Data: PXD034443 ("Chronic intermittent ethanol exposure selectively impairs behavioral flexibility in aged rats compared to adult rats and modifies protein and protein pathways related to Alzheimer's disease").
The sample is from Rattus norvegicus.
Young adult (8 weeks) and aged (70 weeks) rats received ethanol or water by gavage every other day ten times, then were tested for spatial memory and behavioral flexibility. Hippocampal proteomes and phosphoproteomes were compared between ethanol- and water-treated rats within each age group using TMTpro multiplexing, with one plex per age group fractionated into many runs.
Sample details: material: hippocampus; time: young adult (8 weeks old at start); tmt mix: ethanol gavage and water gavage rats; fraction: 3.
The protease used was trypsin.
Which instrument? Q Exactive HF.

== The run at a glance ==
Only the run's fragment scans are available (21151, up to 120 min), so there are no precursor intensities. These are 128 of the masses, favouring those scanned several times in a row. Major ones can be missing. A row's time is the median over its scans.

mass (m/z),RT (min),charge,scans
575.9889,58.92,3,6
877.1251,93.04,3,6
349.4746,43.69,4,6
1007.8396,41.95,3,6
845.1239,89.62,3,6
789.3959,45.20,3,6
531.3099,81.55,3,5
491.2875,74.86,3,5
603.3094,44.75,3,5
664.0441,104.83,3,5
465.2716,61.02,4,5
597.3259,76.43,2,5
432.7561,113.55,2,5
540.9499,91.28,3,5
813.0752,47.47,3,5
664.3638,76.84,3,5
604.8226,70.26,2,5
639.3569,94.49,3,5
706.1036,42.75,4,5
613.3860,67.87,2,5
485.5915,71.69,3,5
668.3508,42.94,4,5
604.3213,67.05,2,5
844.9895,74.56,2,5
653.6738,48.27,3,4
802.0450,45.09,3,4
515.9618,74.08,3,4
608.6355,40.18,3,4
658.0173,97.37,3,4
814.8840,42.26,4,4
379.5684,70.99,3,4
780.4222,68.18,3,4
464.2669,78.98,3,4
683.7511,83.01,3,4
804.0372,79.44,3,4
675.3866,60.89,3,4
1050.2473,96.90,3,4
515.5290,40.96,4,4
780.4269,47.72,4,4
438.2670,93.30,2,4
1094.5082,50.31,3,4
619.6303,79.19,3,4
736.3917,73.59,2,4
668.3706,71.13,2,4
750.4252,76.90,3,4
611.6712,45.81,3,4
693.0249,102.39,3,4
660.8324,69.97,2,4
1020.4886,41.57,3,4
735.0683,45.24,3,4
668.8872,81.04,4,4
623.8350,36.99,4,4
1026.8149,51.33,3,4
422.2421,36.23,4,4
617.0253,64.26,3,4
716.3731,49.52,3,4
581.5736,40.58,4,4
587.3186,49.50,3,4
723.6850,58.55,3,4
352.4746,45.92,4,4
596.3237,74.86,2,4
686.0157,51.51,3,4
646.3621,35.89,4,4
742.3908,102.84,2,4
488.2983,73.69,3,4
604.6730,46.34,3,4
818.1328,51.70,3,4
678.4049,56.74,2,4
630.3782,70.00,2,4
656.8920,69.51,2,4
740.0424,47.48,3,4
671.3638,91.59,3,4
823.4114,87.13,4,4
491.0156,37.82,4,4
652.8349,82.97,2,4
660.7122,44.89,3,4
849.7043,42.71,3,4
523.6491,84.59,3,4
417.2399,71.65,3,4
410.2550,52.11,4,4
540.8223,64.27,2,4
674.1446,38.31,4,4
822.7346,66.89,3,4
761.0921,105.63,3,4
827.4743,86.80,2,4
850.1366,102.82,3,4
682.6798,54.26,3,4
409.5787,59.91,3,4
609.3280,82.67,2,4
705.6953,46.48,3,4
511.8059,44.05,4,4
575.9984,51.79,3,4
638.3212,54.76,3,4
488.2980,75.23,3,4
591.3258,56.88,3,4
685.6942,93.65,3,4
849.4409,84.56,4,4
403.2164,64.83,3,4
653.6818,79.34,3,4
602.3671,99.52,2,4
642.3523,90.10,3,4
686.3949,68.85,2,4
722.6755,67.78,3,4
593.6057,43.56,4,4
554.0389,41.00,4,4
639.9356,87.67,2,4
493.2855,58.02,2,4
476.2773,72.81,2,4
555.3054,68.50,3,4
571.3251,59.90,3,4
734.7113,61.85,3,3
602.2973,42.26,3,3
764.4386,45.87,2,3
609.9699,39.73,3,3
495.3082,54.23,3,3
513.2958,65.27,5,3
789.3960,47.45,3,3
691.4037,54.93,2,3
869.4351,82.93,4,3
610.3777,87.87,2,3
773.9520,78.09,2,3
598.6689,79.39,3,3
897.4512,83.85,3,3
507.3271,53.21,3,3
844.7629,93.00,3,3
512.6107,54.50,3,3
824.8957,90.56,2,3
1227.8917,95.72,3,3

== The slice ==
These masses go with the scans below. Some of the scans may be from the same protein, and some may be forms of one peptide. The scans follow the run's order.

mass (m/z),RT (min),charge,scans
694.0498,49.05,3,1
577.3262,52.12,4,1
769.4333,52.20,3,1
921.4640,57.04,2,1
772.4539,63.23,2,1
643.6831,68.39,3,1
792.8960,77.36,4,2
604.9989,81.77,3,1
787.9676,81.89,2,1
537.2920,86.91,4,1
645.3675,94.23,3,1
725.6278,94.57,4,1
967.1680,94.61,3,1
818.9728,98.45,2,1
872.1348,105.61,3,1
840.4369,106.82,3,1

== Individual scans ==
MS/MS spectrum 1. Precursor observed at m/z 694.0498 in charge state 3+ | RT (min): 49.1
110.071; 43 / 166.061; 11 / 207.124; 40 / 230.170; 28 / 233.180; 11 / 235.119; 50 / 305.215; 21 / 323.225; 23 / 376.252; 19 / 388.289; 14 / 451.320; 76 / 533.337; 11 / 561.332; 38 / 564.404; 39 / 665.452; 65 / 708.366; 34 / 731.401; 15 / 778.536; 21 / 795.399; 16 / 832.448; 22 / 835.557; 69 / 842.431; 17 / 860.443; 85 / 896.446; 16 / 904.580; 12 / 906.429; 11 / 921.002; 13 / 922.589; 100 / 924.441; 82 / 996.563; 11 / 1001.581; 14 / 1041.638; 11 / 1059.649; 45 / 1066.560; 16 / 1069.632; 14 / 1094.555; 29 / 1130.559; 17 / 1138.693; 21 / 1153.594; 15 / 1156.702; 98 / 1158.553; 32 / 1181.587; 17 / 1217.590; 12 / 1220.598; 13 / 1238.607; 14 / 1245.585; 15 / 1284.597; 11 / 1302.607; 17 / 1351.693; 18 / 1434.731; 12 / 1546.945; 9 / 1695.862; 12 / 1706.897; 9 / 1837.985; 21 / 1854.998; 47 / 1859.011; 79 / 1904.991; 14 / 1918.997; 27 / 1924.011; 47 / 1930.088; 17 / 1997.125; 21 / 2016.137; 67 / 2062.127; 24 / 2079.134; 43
Putative peptide: [TMTpro]-AGQM[Oxidation]SEPHSGLTLK[TMTpro]
Probability: 0.99
From: Adhesion G protein-coupled receptor B3 (Adgrb3, D4A831)
Peak annotations:
110.071	Imm-H
207.124	internal PH-CO
235.119	internal PH
305.215	whole tag
376.252	b1
451.320	y1
533.337	a3
561.332	b3
564.404	y2
665.452	y3
708.366	b4
731.401	b5-CH4SO
778.536	y4
795.399	b5
835.557	y5
860.443	b6-CH4SO
896.446	a6
904.580	y6-H2O
906.429	b6-H2O
922.589	y6
924.441	b6
1041.638	y7-H2O
1059.649	y7
1094.555	b8-CH4SO
1130.559	a8
1138.693	y8-H2O
1156.702	y8
1158.553	b8
1181.587	b9-CH4SO
1217.590	a9
1238.607	b10-CH4SO
1245.585	b9
1284.597	b10-H2O
1302.607	b10
1351.693	b11-CH4SO

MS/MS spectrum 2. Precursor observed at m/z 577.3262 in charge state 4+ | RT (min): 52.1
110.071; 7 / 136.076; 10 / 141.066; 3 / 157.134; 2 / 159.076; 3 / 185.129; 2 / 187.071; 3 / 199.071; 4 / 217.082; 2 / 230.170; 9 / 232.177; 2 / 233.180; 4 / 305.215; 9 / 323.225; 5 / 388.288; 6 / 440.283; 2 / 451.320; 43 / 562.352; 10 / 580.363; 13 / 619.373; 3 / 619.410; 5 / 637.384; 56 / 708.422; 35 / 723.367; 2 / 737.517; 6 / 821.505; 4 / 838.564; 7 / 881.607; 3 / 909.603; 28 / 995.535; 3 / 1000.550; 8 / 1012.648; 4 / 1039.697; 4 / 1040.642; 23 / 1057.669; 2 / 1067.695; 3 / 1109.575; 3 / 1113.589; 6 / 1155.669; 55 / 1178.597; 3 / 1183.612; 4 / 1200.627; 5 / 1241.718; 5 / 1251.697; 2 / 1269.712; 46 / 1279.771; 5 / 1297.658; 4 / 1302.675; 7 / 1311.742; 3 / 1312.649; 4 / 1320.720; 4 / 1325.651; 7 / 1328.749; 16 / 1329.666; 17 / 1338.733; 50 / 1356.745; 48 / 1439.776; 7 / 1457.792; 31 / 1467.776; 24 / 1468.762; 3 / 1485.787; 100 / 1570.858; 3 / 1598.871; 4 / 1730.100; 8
Putative peptide: [TMTpro]-K[TMTpro]TAMDNSEIAGEK[TMTpro]
Probability: 0.99
From: MICOS complex subunit Mic60 (Immt, Q3KR86)
Peak annotations:
157.134	internal IA-CO
159.076	internal GE-CO
185.129	internal IA
187.071	internal GE
199.071	internal SE-H2O
217.082	internal SE
305.215	whole tag
451.320	y1
562.352	y2-H2O
580.363	y2
619.373	y3-H2O
637.384	y3
708.422	y4
737.517	b1
821.505	y5
838.564	b2
881.607	a3
909.603	b3
1012.648	a4
1040.642	b4
1155.669	b5
1241.718	a6
1251.697	b6-H2O
1269.712	b6
1328.749	a7
1338.733	b7-H2O
1356.745	b7
1457.792	a8
1467.776	b8-H2O
1468.762	b8-NH3
1485.787	b8
1598.871	b9

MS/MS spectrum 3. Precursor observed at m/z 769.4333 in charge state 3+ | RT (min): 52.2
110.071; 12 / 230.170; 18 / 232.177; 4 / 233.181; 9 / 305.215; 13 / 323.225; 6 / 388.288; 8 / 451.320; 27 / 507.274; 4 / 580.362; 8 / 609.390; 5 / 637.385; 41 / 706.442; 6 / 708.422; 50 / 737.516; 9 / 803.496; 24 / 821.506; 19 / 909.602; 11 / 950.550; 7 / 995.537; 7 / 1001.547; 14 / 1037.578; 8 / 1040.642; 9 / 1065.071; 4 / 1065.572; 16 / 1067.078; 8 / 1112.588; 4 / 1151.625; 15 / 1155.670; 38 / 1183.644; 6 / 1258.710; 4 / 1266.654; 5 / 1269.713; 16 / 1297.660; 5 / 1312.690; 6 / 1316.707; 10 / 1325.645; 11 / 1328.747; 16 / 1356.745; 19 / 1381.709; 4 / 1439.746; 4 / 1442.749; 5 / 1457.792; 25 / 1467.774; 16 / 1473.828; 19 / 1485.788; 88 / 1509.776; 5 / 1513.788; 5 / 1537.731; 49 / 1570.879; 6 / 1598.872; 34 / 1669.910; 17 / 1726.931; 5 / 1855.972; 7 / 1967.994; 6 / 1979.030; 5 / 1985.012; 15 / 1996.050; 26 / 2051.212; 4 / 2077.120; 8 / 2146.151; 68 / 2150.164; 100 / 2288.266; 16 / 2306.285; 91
Same neutral mass as scan 2, at another charge and at about the same time. Recurring here: scan 2's b7, b8, b9, y1, y2, y3, y4 and y5.
Putative peptide: [TMTpro]-K[TMTpro]TAMDNSEIAGEK[TMTpro]
Probability: 0.99
From: MICOS complex subunit Mic60 (Immt, Q3KR86)
Peak annotations:
305.215	whole tag
451.320	y1
580.362	y2
637.385	y3
708.422	y4
737.516	b1
803.496	y5-H2O
821.506	y5
909.602	b3
950.550	y6
1037.578	y7
1040.642	b4
1151.625	y8
1155.670	b5
1266.654	y9
1269.713	b6
1328.747	a7
1356.745	b7
1457.792	a8
1467.774	b8-H2O
1485.788	b8
1570.879	a9
1598.872	b9
1669.910	b10
1726.931	b11
1855.972	b12
2306.285	prec

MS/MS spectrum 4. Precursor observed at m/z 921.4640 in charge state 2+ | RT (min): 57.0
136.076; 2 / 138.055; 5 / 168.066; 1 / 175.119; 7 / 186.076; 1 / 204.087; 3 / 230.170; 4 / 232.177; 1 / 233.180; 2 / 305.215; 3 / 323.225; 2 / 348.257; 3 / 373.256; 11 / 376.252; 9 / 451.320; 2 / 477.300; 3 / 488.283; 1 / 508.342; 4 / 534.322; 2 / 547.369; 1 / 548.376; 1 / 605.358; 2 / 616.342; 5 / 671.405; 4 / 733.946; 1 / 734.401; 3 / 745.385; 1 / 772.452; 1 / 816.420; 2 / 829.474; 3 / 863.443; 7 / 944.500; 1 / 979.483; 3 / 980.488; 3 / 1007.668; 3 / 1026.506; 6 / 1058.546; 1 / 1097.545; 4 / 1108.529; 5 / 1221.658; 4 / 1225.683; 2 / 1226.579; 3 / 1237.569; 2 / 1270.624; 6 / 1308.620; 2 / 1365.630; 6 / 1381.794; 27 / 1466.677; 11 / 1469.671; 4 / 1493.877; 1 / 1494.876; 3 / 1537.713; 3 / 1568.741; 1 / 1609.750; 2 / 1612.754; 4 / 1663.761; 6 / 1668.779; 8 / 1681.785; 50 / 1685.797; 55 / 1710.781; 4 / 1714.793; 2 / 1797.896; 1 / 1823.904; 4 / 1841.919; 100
Putative peptide: [TMTpro]-ATGAEEYAQ[Deamidated]QDVVR
Probability: 0.99
From: 2',3'-cyclic-nucleotide 3'-phosphodiesterase (Cnp, P13233)
Peak annotations:
136.076	Imm-Y
175.119	y1
305.215	whole tag
348.257	a1
373.256	y3
376.252	b1
477.300	b2
488.283	y4
534.322	b3
605.358	b4
616.342	y5
734.401	b5
745.385	y6
816.420	y7
863.443	b6
979.483	y8
980.488	y8 isotope
1026.506	b7
1097.545	b8
1108.529	y9
1226.579	b9
1237.569	y10
1365.630	y12
1466.677	y13
1469.671	b11
1568.741	b12
1841.919	prec

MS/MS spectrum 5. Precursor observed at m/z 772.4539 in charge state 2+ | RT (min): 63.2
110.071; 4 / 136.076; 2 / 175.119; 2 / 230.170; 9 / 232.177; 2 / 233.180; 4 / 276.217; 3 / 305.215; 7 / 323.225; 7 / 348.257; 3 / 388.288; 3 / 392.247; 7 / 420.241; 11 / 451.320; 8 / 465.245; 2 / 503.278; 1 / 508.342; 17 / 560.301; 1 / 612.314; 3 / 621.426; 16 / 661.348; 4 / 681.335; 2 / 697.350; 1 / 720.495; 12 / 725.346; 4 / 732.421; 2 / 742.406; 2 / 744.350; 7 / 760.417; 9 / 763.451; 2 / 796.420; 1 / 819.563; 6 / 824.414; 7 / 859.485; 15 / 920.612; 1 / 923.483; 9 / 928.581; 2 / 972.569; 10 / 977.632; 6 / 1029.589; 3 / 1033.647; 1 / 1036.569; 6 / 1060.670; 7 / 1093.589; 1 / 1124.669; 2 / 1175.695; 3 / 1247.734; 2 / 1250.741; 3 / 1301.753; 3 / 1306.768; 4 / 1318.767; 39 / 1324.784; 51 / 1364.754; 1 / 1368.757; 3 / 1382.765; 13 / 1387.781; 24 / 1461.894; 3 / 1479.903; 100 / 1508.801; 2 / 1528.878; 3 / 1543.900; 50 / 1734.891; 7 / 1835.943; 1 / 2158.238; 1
Putative peptide: [TMTpro]-DM[Oxidation]GTVVLGK[TMTpro]
Probability: 0.99
From: G1 to S phase transition 1 (Gspt1, M0RC00)
Peak annotations:
305.215	whole tag
392.247	a1
420.241	b1
451.320	y1
503.278	b2-CH4SO
508.342	y2
560.301	b3-CH4SO
621.426	y3
661.348	b4-CH4SO
697.350	a4
720.495	y4
725.346	b4
760.417	b5-CH4SO
763.451	prec-H2O++
796.420	a5
819.563	y5
824.414	b5
859.485	b6-CH4SO
920.612	y6
923.483	b6
972.569	b7-CH4SO
977.632	y7
1029.589	b8-CH4SO
1036.569	b7
1060.670	y8-CH4SO
1093.589	b8
1124.669	y8
1543.900	prec

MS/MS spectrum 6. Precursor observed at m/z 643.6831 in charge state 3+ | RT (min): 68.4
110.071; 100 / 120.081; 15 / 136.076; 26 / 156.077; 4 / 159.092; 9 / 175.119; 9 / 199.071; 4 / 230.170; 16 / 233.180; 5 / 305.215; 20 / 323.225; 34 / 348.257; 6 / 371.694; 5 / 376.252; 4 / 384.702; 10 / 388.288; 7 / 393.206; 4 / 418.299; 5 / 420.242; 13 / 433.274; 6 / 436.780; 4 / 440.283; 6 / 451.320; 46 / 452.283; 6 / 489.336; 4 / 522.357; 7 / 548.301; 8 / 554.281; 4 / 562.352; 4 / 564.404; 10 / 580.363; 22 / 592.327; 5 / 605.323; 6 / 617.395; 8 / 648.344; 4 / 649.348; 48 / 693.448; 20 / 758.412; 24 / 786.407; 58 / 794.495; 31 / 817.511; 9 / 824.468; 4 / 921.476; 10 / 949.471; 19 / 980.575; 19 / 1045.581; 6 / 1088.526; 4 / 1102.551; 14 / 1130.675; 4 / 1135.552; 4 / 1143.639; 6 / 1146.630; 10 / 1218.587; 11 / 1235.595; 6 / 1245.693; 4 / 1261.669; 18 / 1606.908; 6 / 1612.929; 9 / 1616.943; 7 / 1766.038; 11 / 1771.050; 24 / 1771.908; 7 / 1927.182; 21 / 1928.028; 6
Putative peptide: [TMTpro]-N[Deamidated]GATHYWTLEK[TMTpro]
Probability: 0.99
From: Kinesin-like protein KIF1A (Kif1a, F1M4A4)
Peak annotations:
110.071	Imm-H
136.076	Imm-Y
159.092	Imm-W
305.215	whole tag
384.702	b5-H2O++
420.242	b1
451.320	y1
548.301	b3
562.352	y2-H2O
580.363	y2
649.348	b4
693.448	y3
758.412	a5
786.407	b5
794.495	y4
921.476	a6
949.471	b6
980.575	y5
1135.552	b7
1143.639	y6
1218.587	b8-H2O

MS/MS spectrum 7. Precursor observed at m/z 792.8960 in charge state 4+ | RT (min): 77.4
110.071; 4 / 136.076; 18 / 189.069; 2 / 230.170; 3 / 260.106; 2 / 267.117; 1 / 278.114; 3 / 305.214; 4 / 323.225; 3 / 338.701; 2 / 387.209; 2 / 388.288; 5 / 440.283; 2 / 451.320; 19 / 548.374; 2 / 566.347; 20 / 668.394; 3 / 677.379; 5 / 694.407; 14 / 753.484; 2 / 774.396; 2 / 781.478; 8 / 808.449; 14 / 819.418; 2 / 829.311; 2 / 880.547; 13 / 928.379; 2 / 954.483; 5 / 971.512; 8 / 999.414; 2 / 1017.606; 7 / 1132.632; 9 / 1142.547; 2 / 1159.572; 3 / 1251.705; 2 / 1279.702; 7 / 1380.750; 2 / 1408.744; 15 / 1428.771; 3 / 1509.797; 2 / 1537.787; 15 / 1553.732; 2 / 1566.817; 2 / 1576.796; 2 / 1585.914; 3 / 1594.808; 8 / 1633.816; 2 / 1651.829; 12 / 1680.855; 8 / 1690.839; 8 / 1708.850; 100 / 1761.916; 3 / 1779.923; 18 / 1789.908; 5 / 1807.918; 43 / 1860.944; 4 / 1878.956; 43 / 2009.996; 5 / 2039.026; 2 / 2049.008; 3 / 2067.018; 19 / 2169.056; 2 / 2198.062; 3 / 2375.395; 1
Putative peptide: [TMTpro]-VTYLVHDFEEGGGVAMGMYNQDK[TMTpro]
Probability: 0.99
From: Isocitrate dehydrogenase [NADP] cytoplasmic (Idh1, P41562)
Peak annotations:
110.071	Imm-H
136.076	Imm-Y
189.069	internal MG
260.106	internal AMG
278.114	internal YN
305.214	whole tag
338.701	y3-H2O++
451.320	y1
566.347	y2
668.394	b3
677.379	y3-NH3
694.407	y3
753.484	a4
781.478	b4
808.449	y4
880.547	b5
954.483	y5-NH3
971.512	y5
1017.606	b6
1132.632	b7
1142.547	y7-NH3
1159.572	y7
1251.705	a8
1279.702	b8
1380.750	a9
1408.744	b9
1509.797	a10
1537.787	b10
1566.817	a11
1576.796	b11-H2O
1594.808	b11
1633.816	b12-H2O
1651.829	b12
1680.855	a13
1690.839	b13-H2O
1708.850	b13
1779.923	a14
1789.908	b14-H2O
1807.918	b14
1860.944	b15-H2O
1878.956	b15
2009.996	b16
2039.026	a17
2049.008	b17-H2O
2067.018	b17
2198.062	b18

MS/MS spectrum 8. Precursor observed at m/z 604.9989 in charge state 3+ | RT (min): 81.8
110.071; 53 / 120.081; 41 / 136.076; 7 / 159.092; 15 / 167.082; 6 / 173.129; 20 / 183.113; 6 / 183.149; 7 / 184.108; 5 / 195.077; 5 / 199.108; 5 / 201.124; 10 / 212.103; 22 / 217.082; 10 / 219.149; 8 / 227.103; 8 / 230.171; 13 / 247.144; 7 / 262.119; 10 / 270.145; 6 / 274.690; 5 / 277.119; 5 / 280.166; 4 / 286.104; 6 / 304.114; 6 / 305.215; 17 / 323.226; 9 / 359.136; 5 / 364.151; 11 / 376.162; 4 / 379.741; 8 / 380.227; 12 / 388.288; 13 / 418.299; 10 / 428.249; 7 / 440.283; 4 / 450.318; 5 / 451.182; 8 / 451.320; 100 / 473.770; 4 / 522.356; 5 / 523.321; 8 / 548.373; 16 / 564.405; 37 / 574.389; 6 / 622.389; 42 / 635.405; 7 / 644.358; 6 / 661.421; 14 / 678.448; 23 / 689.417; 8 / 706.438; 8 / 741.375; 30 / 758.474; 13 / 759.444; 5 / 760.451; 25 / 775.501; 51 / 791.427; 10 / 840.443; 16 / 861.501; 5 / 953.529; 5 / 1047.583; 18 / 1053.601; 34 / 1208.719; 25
Putative peptide: unassigned

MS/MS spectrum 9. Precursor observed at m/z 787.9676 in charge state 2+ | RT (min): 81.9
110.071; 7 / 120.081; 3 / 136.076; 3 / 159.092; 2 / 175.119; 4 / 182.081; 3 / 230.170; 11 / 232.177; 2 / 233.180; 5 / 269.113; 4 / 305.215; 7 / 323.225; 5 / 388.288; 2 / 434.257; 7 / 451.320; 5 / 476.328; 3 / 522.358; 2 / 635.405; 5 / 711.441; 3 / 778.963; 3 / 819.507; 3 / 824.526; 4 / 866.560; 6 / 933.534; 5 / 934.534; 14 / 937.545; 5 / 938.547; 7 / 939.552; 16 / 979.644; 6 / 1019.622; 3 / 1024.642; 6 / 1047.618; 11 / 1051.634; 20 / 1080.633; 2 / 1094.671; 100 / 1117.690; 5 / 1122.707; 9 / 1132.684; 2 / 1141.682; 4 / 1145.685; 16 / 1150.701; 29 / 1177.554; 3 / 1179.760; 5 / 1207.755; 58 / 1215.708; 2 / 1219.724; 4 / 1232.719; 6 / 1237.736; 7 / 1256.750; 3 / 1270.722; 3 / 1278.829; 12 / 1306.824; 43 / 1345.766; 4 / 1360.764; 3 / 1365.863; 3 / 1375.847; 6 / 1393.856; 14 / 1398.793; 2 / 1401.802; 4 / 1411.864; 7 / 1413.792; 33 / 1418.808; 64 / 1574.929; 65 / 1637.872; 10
Putative peptide: [TMTpro]-EK[TMTpro]LDLVSY
Probability: 0.99
From: 2',3'-cyclic-nucleotide 3'-phosphodiesterase (Cnp, P13233)
Peak annotations:
136.076	Imm-Y
182.081	y1
269.113	y2
305.215	whole tag
434.257	b1
778.963	prec-H2O++
866.560	b2
979.644	b3
1094.671	b4
1141.682	y7
1179.760	a5
1207.755	b5
1278.829	a6
1306.824	b6
1365.863	a7
1375.847	b7-H2O
1393.856	b7
1574.929	prec

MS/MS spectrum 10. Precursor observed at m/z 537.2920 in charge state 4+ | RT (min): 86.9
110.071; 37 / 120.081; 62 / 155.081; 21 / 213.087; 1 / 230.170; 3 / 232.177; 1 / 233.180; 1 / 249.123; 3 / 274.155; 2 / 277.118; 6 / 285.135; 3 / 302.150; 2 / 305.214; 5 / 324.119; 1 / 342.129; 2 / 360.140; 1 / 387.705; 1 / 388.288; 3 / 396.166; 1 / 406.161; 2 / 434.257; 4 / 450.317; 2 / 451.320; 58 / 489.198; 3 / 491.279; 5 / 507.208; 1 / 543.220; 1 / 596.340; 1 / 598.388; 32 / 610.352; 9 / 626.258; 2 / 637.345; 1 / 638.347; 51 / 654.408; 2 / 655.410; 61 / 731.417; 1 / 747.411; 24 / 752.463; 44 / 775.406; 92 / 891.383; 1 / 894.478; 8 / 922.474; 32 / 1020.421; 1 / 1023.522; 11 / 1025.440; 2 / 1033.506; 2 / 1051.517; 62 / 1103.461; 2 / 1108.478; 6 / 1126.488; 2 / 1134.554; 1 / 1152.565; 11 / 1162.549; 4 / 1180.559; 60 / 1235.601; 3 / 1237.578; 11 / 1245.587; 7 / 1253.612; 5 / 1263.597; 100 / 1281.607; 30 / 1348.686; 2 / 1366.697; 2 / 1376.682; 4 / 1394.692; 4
Putative peptide: [TMTpro]-EGFHFEETLPGFK[TMTpro]
Probability: 0.99
From: RCG40012, isoform CRA_a (Pgm2l1, A6I6M0)
Peak annotations:
110.071	Imm-H
120.081	Imm-F
155.081	internal PG
249.123	internal FE-CO
277.118	internal FE
285.135	internal FH
302.150	internal PGF
305.214	whole tag
342.129	internal EET-H2O
360.140	internal EET
406.161	internal FEE
434.257	b1
451.320	y1
491.279	b2
507.208	internal FEET
543.220	internal HFEE
598.388	y2
610.352	a3
638.347	b3
655.410	y3
747.411	a4
752.463	y4
775.406	b4
894.478	a5
922.474	b5
1023.522	a6
1033.506	b6-H2O
1051.517	b6
1152.565	a7
1162.549	b7-H2O
1180.559	b7
1253.612	a8
1263.597	b8-H2O
1281.607	b8
1366.697	a9
1376.682	b9-H2O
1394.692	b9

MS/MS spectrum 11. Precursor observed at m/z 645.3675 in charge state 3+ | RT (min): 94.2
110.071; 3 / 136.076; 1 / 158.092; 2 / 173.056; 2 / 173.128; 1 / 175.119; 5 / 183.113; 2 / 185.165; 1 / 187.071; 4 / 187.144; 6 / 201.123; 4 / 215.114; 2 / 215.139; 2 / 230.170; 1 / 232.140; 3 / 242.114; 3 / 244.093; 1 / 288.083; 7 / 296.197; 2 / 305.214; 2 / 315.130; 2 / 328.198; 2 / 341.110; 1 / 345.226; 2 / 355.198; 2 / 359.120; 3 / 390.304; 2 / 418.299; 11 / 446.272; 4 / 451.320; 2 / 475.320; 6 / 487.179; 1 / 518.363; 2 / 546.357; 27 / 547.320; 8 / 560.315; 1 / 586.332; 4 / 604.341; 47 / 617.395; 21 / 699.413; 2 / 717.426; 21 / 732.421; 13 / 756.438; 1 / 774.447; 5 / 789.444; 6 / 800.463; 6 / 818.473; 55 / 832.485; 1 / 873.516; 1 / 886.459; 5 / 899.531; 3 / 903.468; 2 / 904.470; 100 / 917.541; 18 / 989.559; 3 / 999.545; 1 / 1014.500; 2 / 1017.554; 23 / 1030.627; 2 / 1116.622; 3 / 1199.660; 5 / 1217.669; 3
Putative peptide: [TMTpro]-IGAADGDLVTLGTTIGR
Probability: 0.99
From: Teneurin-2 (Tenm2, Q9R1K2)
Peak annotations:
158.092	y1-NH3
173.056	internal DG
173.128	internal VT-CO
175.119	y1
183.113	internal VT-H2O
187.071	internal AD
187.144	internal TL-CO
201.123	internal VT
215.114	y2-NH3
215.139	internal TL
232.140	y2
244.093	internal ADG
288.083	internal DGD
305.214	whole tag
315.130	internal GAAD
328.198	y3-NH3
345.226	y3
359.120	internal ADGD
390.304	a1
418.299	b1
446.272	y4
475.320	b2
518.363	a3
546.357	b3
547.320	y5
586.332	y6-H2O
604.341	y6
617.395	b4
699.413	y7-H2O
717.426	y7
732.421	b5
789.444	b6
800.463	y8-H2O
818.473	y8
886.459	b7-H2O
899.531	y9-H2O
904.470	b7
917.541	y9
989.559	a8
999.545	b8-H2O
1017.554	b8
1030.627	y10
1116.622	b9
1199.660	b10-H2O
1217.669	b10

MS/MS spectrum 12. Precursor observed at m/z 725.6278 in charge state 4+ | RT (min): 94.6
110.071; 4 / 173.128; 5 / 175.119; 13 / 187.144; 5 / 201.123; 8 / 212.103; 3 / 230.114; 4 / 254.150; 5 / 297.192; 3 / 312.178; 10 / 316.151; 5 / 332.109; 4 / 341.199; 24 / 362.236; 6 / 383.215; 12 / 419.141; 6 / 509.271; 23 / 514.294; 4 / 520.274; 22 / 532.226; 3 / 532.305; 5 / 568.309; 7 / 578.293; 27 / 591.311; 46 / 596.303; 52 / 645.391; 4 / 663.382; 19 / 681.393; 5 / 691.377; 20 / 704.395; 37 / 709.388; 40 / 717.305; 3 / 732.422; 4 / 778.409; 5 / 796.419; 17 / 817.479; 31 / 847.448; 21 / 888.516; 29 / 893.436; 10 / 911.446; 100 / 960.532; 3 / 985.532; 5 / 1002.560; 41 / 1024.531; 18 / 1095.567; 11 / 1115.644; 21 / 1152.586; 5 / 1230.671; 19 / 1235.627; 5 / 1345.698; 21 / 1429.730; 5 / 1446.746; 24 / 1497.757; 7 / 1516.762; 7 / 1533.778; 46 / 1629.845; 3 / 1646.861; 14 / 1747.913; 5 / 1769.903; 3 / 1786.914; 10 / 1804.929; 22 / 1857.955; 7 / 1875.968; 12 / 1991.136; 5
Putative peptide: [TMTpro]-GM[Oxidation]SISDLAGTLSTDDLNALIAHAHR
Probability: 0.99
From: MICOS complex subunit Mic60 (Immt, Q3KR86)
Peak annotations:
110.071	Imm-H
173.128	internal SI-CO
175.119	y1
201.123	internal SI
212.103	internal AGT-H2O
230.114	internal AGT
312.178	y2
316.151	internal ISD
332.109	internal TDD
362.236	b1
383.215	y3
419.141	internal STDD
509.271	b2
520.274	y4
532.305	b3-CH4SO
568.309	a3
578.293	b3-H2O
591.311	y5
596.303	b3
645.391	b4-CH4SO
681.393	a4
691.377	b4-H2O
704.395	y6
709.388	b4
732.422	b5-CH4SO
778.409	b5-H2O
796.419	b5
817.479	y7
847.448	b6-CH4SO
888.516	y8
893.436	b6-H2O
911.446	b6
960.532	b7-CH4SO
985.532	y9-NH3
1002.560	y9
1024.531	b7
1095.567	b8
1115.644	y10
1152.586	b9
1230.671	y11
1235.627	b10-H2O
1345.698	y12
1429.730	y13-NH3
1446.746	y13
1516.762	y14-NH3
1533.778	y14
1629.845	y15-NH3
1646.861	y15
1747.913	y16
1786.914	y17-H2O
1804.929	y17
1857.955	y18-H2O
1875.968	y18

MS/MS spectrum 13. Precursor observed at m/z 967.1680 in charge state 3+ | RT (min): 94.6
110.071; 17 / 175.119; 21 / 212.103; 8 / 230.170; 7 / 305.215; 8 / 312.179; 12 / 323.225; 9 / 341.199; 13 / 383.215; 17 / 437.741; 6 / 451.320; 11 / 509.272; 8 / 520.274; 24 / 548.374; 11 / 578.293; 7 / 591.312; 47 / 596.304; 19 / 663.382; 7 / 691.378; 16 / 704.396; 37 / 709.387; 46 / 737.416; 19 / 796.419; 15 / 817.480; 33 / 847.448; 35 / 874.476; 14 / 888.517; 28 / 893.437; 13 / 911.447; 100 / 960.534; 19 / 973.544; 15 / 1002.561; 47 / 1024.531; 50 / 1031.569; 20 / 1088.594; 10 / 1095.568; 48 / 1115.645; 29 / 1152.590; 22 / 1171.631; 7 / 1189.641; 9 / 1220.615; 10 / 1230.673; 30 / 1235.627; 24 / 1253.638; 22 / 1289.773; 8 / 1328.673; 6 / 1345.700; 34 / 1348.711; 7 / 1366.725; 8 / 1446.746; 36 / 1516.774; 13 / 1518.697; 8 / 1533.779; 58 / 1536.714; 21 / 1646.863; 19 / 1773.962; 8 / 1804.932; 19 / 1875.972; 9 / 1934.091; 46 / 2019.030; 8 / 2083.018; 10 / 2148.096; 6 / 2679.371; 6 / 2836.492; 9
The same neutral mass as scan 12, in a different charge state and at about the same time. The peaks in common include scan 12's y10, y11, y12, y13, y14, y15, y17 and y18.
Putative peptide: [TMTpro]-GM[Oxidation]SISDLAGTLSTDDLNALIAHAHR
Probability: 0.99
From: MICOS complex subunit Mic60 (Immt, Q3KR86)
Peak annotations:
110.071	Imm-H
175.119	y1
305.215	whole tag
312.179	y2
383.215	y3
509.272	b2
520.274	y4
578.293	b3-H2O
591.312	y5
596.304	b3
691.378	b4-H2O
704.396	y6
709.387	b4
796.419	b5
817.480	y7
847.448	b6-CH4SO
888.517	y8
893.437	b6-H2O
911.447	b6
960.534	b7-CH4SO
1002.561	y9
1024.531	b7
1031.569	b8-CH4SO
1088.594	b9-CH4SO
1095.568	b8
1115.645	y10
1152.590	b9
1189.641	b10-CH4SO
1230.673	y11
1235.627	b10-H2O
1253.638	b10
1328.673	y12-NH3
1345.700	y12
1348.711	b11-H2O
1366.725	b11
1446.746	y13
1533.779	y14
1646.863	y15
1804.932	y17
1875.972	y18
2019.030	b18-CH4SO
2083.018	b18

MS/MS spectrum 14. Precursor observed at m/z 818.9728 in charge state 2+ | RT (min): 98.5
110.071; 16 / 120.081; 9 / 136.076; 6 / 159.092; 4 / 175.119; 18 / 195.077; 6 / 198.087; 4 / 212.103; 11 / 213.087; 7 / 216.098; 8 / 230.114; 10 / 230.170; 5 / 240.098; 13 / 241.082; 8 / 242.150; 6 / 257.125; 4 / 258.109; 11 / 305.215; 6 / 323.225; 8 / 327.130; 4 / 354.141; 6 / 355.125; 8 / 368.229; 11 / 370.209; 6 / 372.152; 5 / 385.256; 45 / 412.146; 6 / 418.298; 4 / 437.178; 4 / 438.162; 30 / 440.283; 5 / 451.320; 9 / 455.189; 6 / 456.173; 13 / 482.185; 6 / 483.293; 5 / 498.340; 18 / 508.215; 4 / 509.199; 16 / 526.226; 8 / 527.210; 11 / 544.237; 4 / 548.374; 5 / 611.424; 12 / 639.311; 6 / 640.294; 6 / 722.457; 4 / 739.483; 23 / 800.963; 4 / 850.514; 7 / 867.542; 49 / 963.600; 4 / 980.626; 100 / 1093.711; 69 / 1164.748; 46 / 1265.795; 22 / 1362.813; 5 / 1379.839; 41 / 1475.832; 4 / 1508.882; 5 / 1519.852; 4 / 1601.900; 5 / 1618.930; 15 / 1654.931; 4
Putative peptide: QENTAILQQLLPLR
Probability: 0.99
From: Neurolysin, mitochondrial (Nln, P42676)
Peak annotations:
175.119	y1
198.087	internal NT-H2O
216.098	internal NT
230.114	a2
240.098	b2-H2O
241.082	b2-NH3
242.150	internal LQ
257.125	internal QQ
258.109	b2
354.141	b3-H2O
355.125	b3-NH3
368.229	y3-NH3
370.209	internal LQQ
372.152	b3
385.256	y3
455.189	b4-H2O
456.173	b4-NH3
483.293	internal ILQQ
498.340	y4
526.226	b5-H2O
527.210	b5-NH3
544.237	b5
611.424	y5
639.311	b6-H2O
640.294	b6-NH3
722.457	y6-NH3
739.483	y6
850.514	y7-NH3
867.542	y7
963.600	y8-NH3
980.626	y8
1093.711	y9
1164.748	y10
1265.795	y11
1362.813	y12-NH3
1379.839	y12
1508.882	y13

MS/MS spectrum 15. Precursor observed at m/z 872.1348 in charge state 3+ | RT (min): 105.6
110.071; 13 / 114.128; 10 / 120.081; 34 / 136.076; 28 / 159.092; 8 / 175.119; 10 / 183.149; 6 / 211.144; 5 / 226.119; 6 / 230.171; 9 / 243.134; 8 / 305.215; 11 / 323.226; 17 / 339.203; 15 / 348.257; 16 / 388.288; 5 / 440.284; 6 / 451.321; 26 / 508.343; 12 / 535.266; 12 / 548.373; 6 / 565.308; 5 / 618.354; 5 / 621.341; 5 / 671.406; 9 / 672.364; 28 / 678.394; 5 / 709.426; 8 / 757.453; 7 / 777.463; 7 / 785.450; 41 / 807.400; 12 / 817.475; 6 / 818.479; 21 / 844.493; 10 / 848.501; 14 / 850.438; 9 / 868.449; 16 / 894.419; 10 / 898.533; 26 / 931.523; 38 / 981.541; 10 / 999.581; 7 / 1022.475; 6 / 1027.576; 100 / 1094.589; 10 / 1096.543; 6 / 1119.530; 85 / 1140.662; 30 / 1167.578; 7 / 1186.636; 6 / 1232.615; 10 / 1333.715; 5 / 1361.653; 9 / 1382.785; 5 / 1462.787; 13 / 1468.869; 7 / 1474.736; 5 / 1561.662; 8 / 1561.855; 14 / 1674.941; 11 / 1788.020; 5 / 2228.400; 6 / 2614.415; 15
Putative peptide: [TMTpro]-HTEILEILEIPQLMDTC[Carbamidomethyl]VR
Probability: 0.99
From: Conserved oligomeric Golgi complex subunit 8 (Cog8, A6IYY8)
Peak annotations:
110.071	Imm-H
175.119	y1
183.149	internal IP-CO
211.144	internal IP
226.119	internal PQ
243.134	internal EI
305.215	whole tag
339.203	internal IPQ
535.266	y4
672.364	b3
757.453	a4
785.450	b4
894.419	y7
898.533	b5
999.581	a6
1022.475	y8
1027.576	b6
1119.530	y9
1140.662	b7
1232.615	y10
1361.653	y11
1382.785	b9
1474.736	y12

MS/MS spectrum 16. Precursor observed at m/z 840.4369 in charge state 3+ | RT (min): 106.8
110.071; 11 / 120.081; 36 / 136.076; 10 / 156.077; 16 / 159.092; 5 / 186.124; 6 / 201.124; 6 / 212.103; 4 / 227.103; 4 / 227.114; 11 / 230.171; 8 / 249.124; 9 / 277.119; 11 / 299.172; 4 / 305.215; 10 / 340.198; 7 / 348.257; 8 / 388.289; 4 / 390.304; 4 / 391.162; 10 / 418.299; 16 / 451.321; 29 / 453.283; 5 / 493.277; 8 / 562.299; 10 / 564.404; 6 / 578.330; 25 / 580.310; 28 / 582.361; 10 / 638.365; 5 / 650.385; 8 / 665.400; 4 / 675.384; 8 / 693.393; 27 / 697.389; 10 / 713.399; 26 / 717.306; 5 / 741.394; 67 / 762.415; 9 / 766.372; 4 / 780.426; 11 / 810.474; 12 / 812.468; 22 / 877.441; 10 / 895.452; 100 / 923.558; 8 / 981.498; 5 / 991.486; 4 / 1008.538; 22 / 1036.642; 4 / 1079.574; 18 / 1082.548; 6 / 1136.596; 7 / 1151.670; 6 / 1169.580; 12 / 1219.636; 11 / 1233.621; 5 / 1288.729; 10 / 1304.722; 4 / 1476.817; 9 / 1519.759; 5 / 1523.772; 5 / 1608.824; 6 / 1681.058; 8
Putative peptide: [TMTpro]-GMSISDLAGTLSTDDLNALIAH
Probability: 0.99
From: MICOS complex subunit Mic60 (Immt, Q3KR86)
Peak annotations:
110.071	Imm-H
156.077	y1
201.124	internal SI
227.114	y2
299.172	internal LNA
305.215	whole tag
340.198	y3
453.283	y4
493.277	b2
562.299	b3-H2O
580.310	b3
638.365	y6
665.400	a4
675.384	b4-H2O
693.393	b4
762.415	b5-H2O
780.426	b5
877.441	b6-H2O
895.452	b6
981.498	y9
1008.538	b7
1079.574	b8
1082.548	y10
1136.596	b9
1169.580	y11
1219.636	b10-H2O

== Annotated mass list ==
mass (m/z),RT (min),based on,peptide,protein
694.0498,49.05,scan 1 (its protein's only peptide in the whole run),[TMTpro]-AGQM[Oxidation]SEPHSGLTLK[TMTpro],Adgrb3 (rests on one peptide)
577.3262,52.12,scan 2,[TMTpro]-K[TMTpro]TAMDNSEIAGEK[TMTpro],Immt
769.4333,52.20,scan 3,[TMTpro]-K[TMTpro]TAMDNSEIAGEK[TMTpro],Immt
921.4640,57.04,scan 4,[TMTpro]-ATGAEEYAQ[Deamidated]QDVVR,Cnp
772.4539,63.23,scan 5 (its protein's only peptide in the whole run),[TMTpro]-DM[Oxidation]GTVVLGK[TMTpro],Gspt1 (rests on one peptide)
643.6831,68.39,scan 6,[TMTpro]-N[Deamidated]GATHYWTLEK[TMTpro],Kif1a
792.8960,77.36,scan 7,[TMTpro]-VTYLVHDFEEGGGVAMGMYNQDK[TMTpro],Idh1
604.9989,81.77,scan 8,no label,-
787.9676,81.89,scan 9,[TMTpro]-EK[TMTpro]LDLVSY,Cnp
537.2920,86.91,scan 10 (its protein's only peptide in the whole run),[TMTpro]-EGFHFEETLPGFK[TMTpro],Pgm2l1 (rests on one peptide)
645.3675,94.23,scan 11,[TMTpro]-IGAADGDLVTLGTTIGR,Tenm2
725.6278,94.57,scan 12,[TMTpro]-GM[Oxidation]SISDLAGTLSTDDLNALIAHAHR,Immt
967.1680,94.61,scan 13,[TMTpro]-GM[Oxidation]SISDLAGTLSTDDLNALIAHAHR,Immt
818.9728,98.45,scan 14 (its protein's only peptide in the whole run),QENTAILQQLLPLR,Nln (rests on one peptide)
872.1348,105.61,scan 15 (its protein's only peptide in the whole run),[TMTpro]-HTEILEILEIPQLMDTC[Carbamidomethyl]VR,Cog8 (rests on one peptide)
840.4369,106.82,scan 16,[TMTpro]-GMSISDLAGTLSTDDLNALIAH,Immt

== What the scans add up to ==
- Scans 2, 3, 12, 13 and 16: 3 peptides of MICOS complex subunit Mic60 (Immt, Q3KR86). These scans cover residues 209-221 and 338-362 of its 609 residues.
- Scans 4 and 9: 2 peptides of 2',3'-cyclic-nucleotide 3'-phosphodiesterase (Cnp, P13233). These scans cover residues 233-240 and 261-274 of its 420 residues.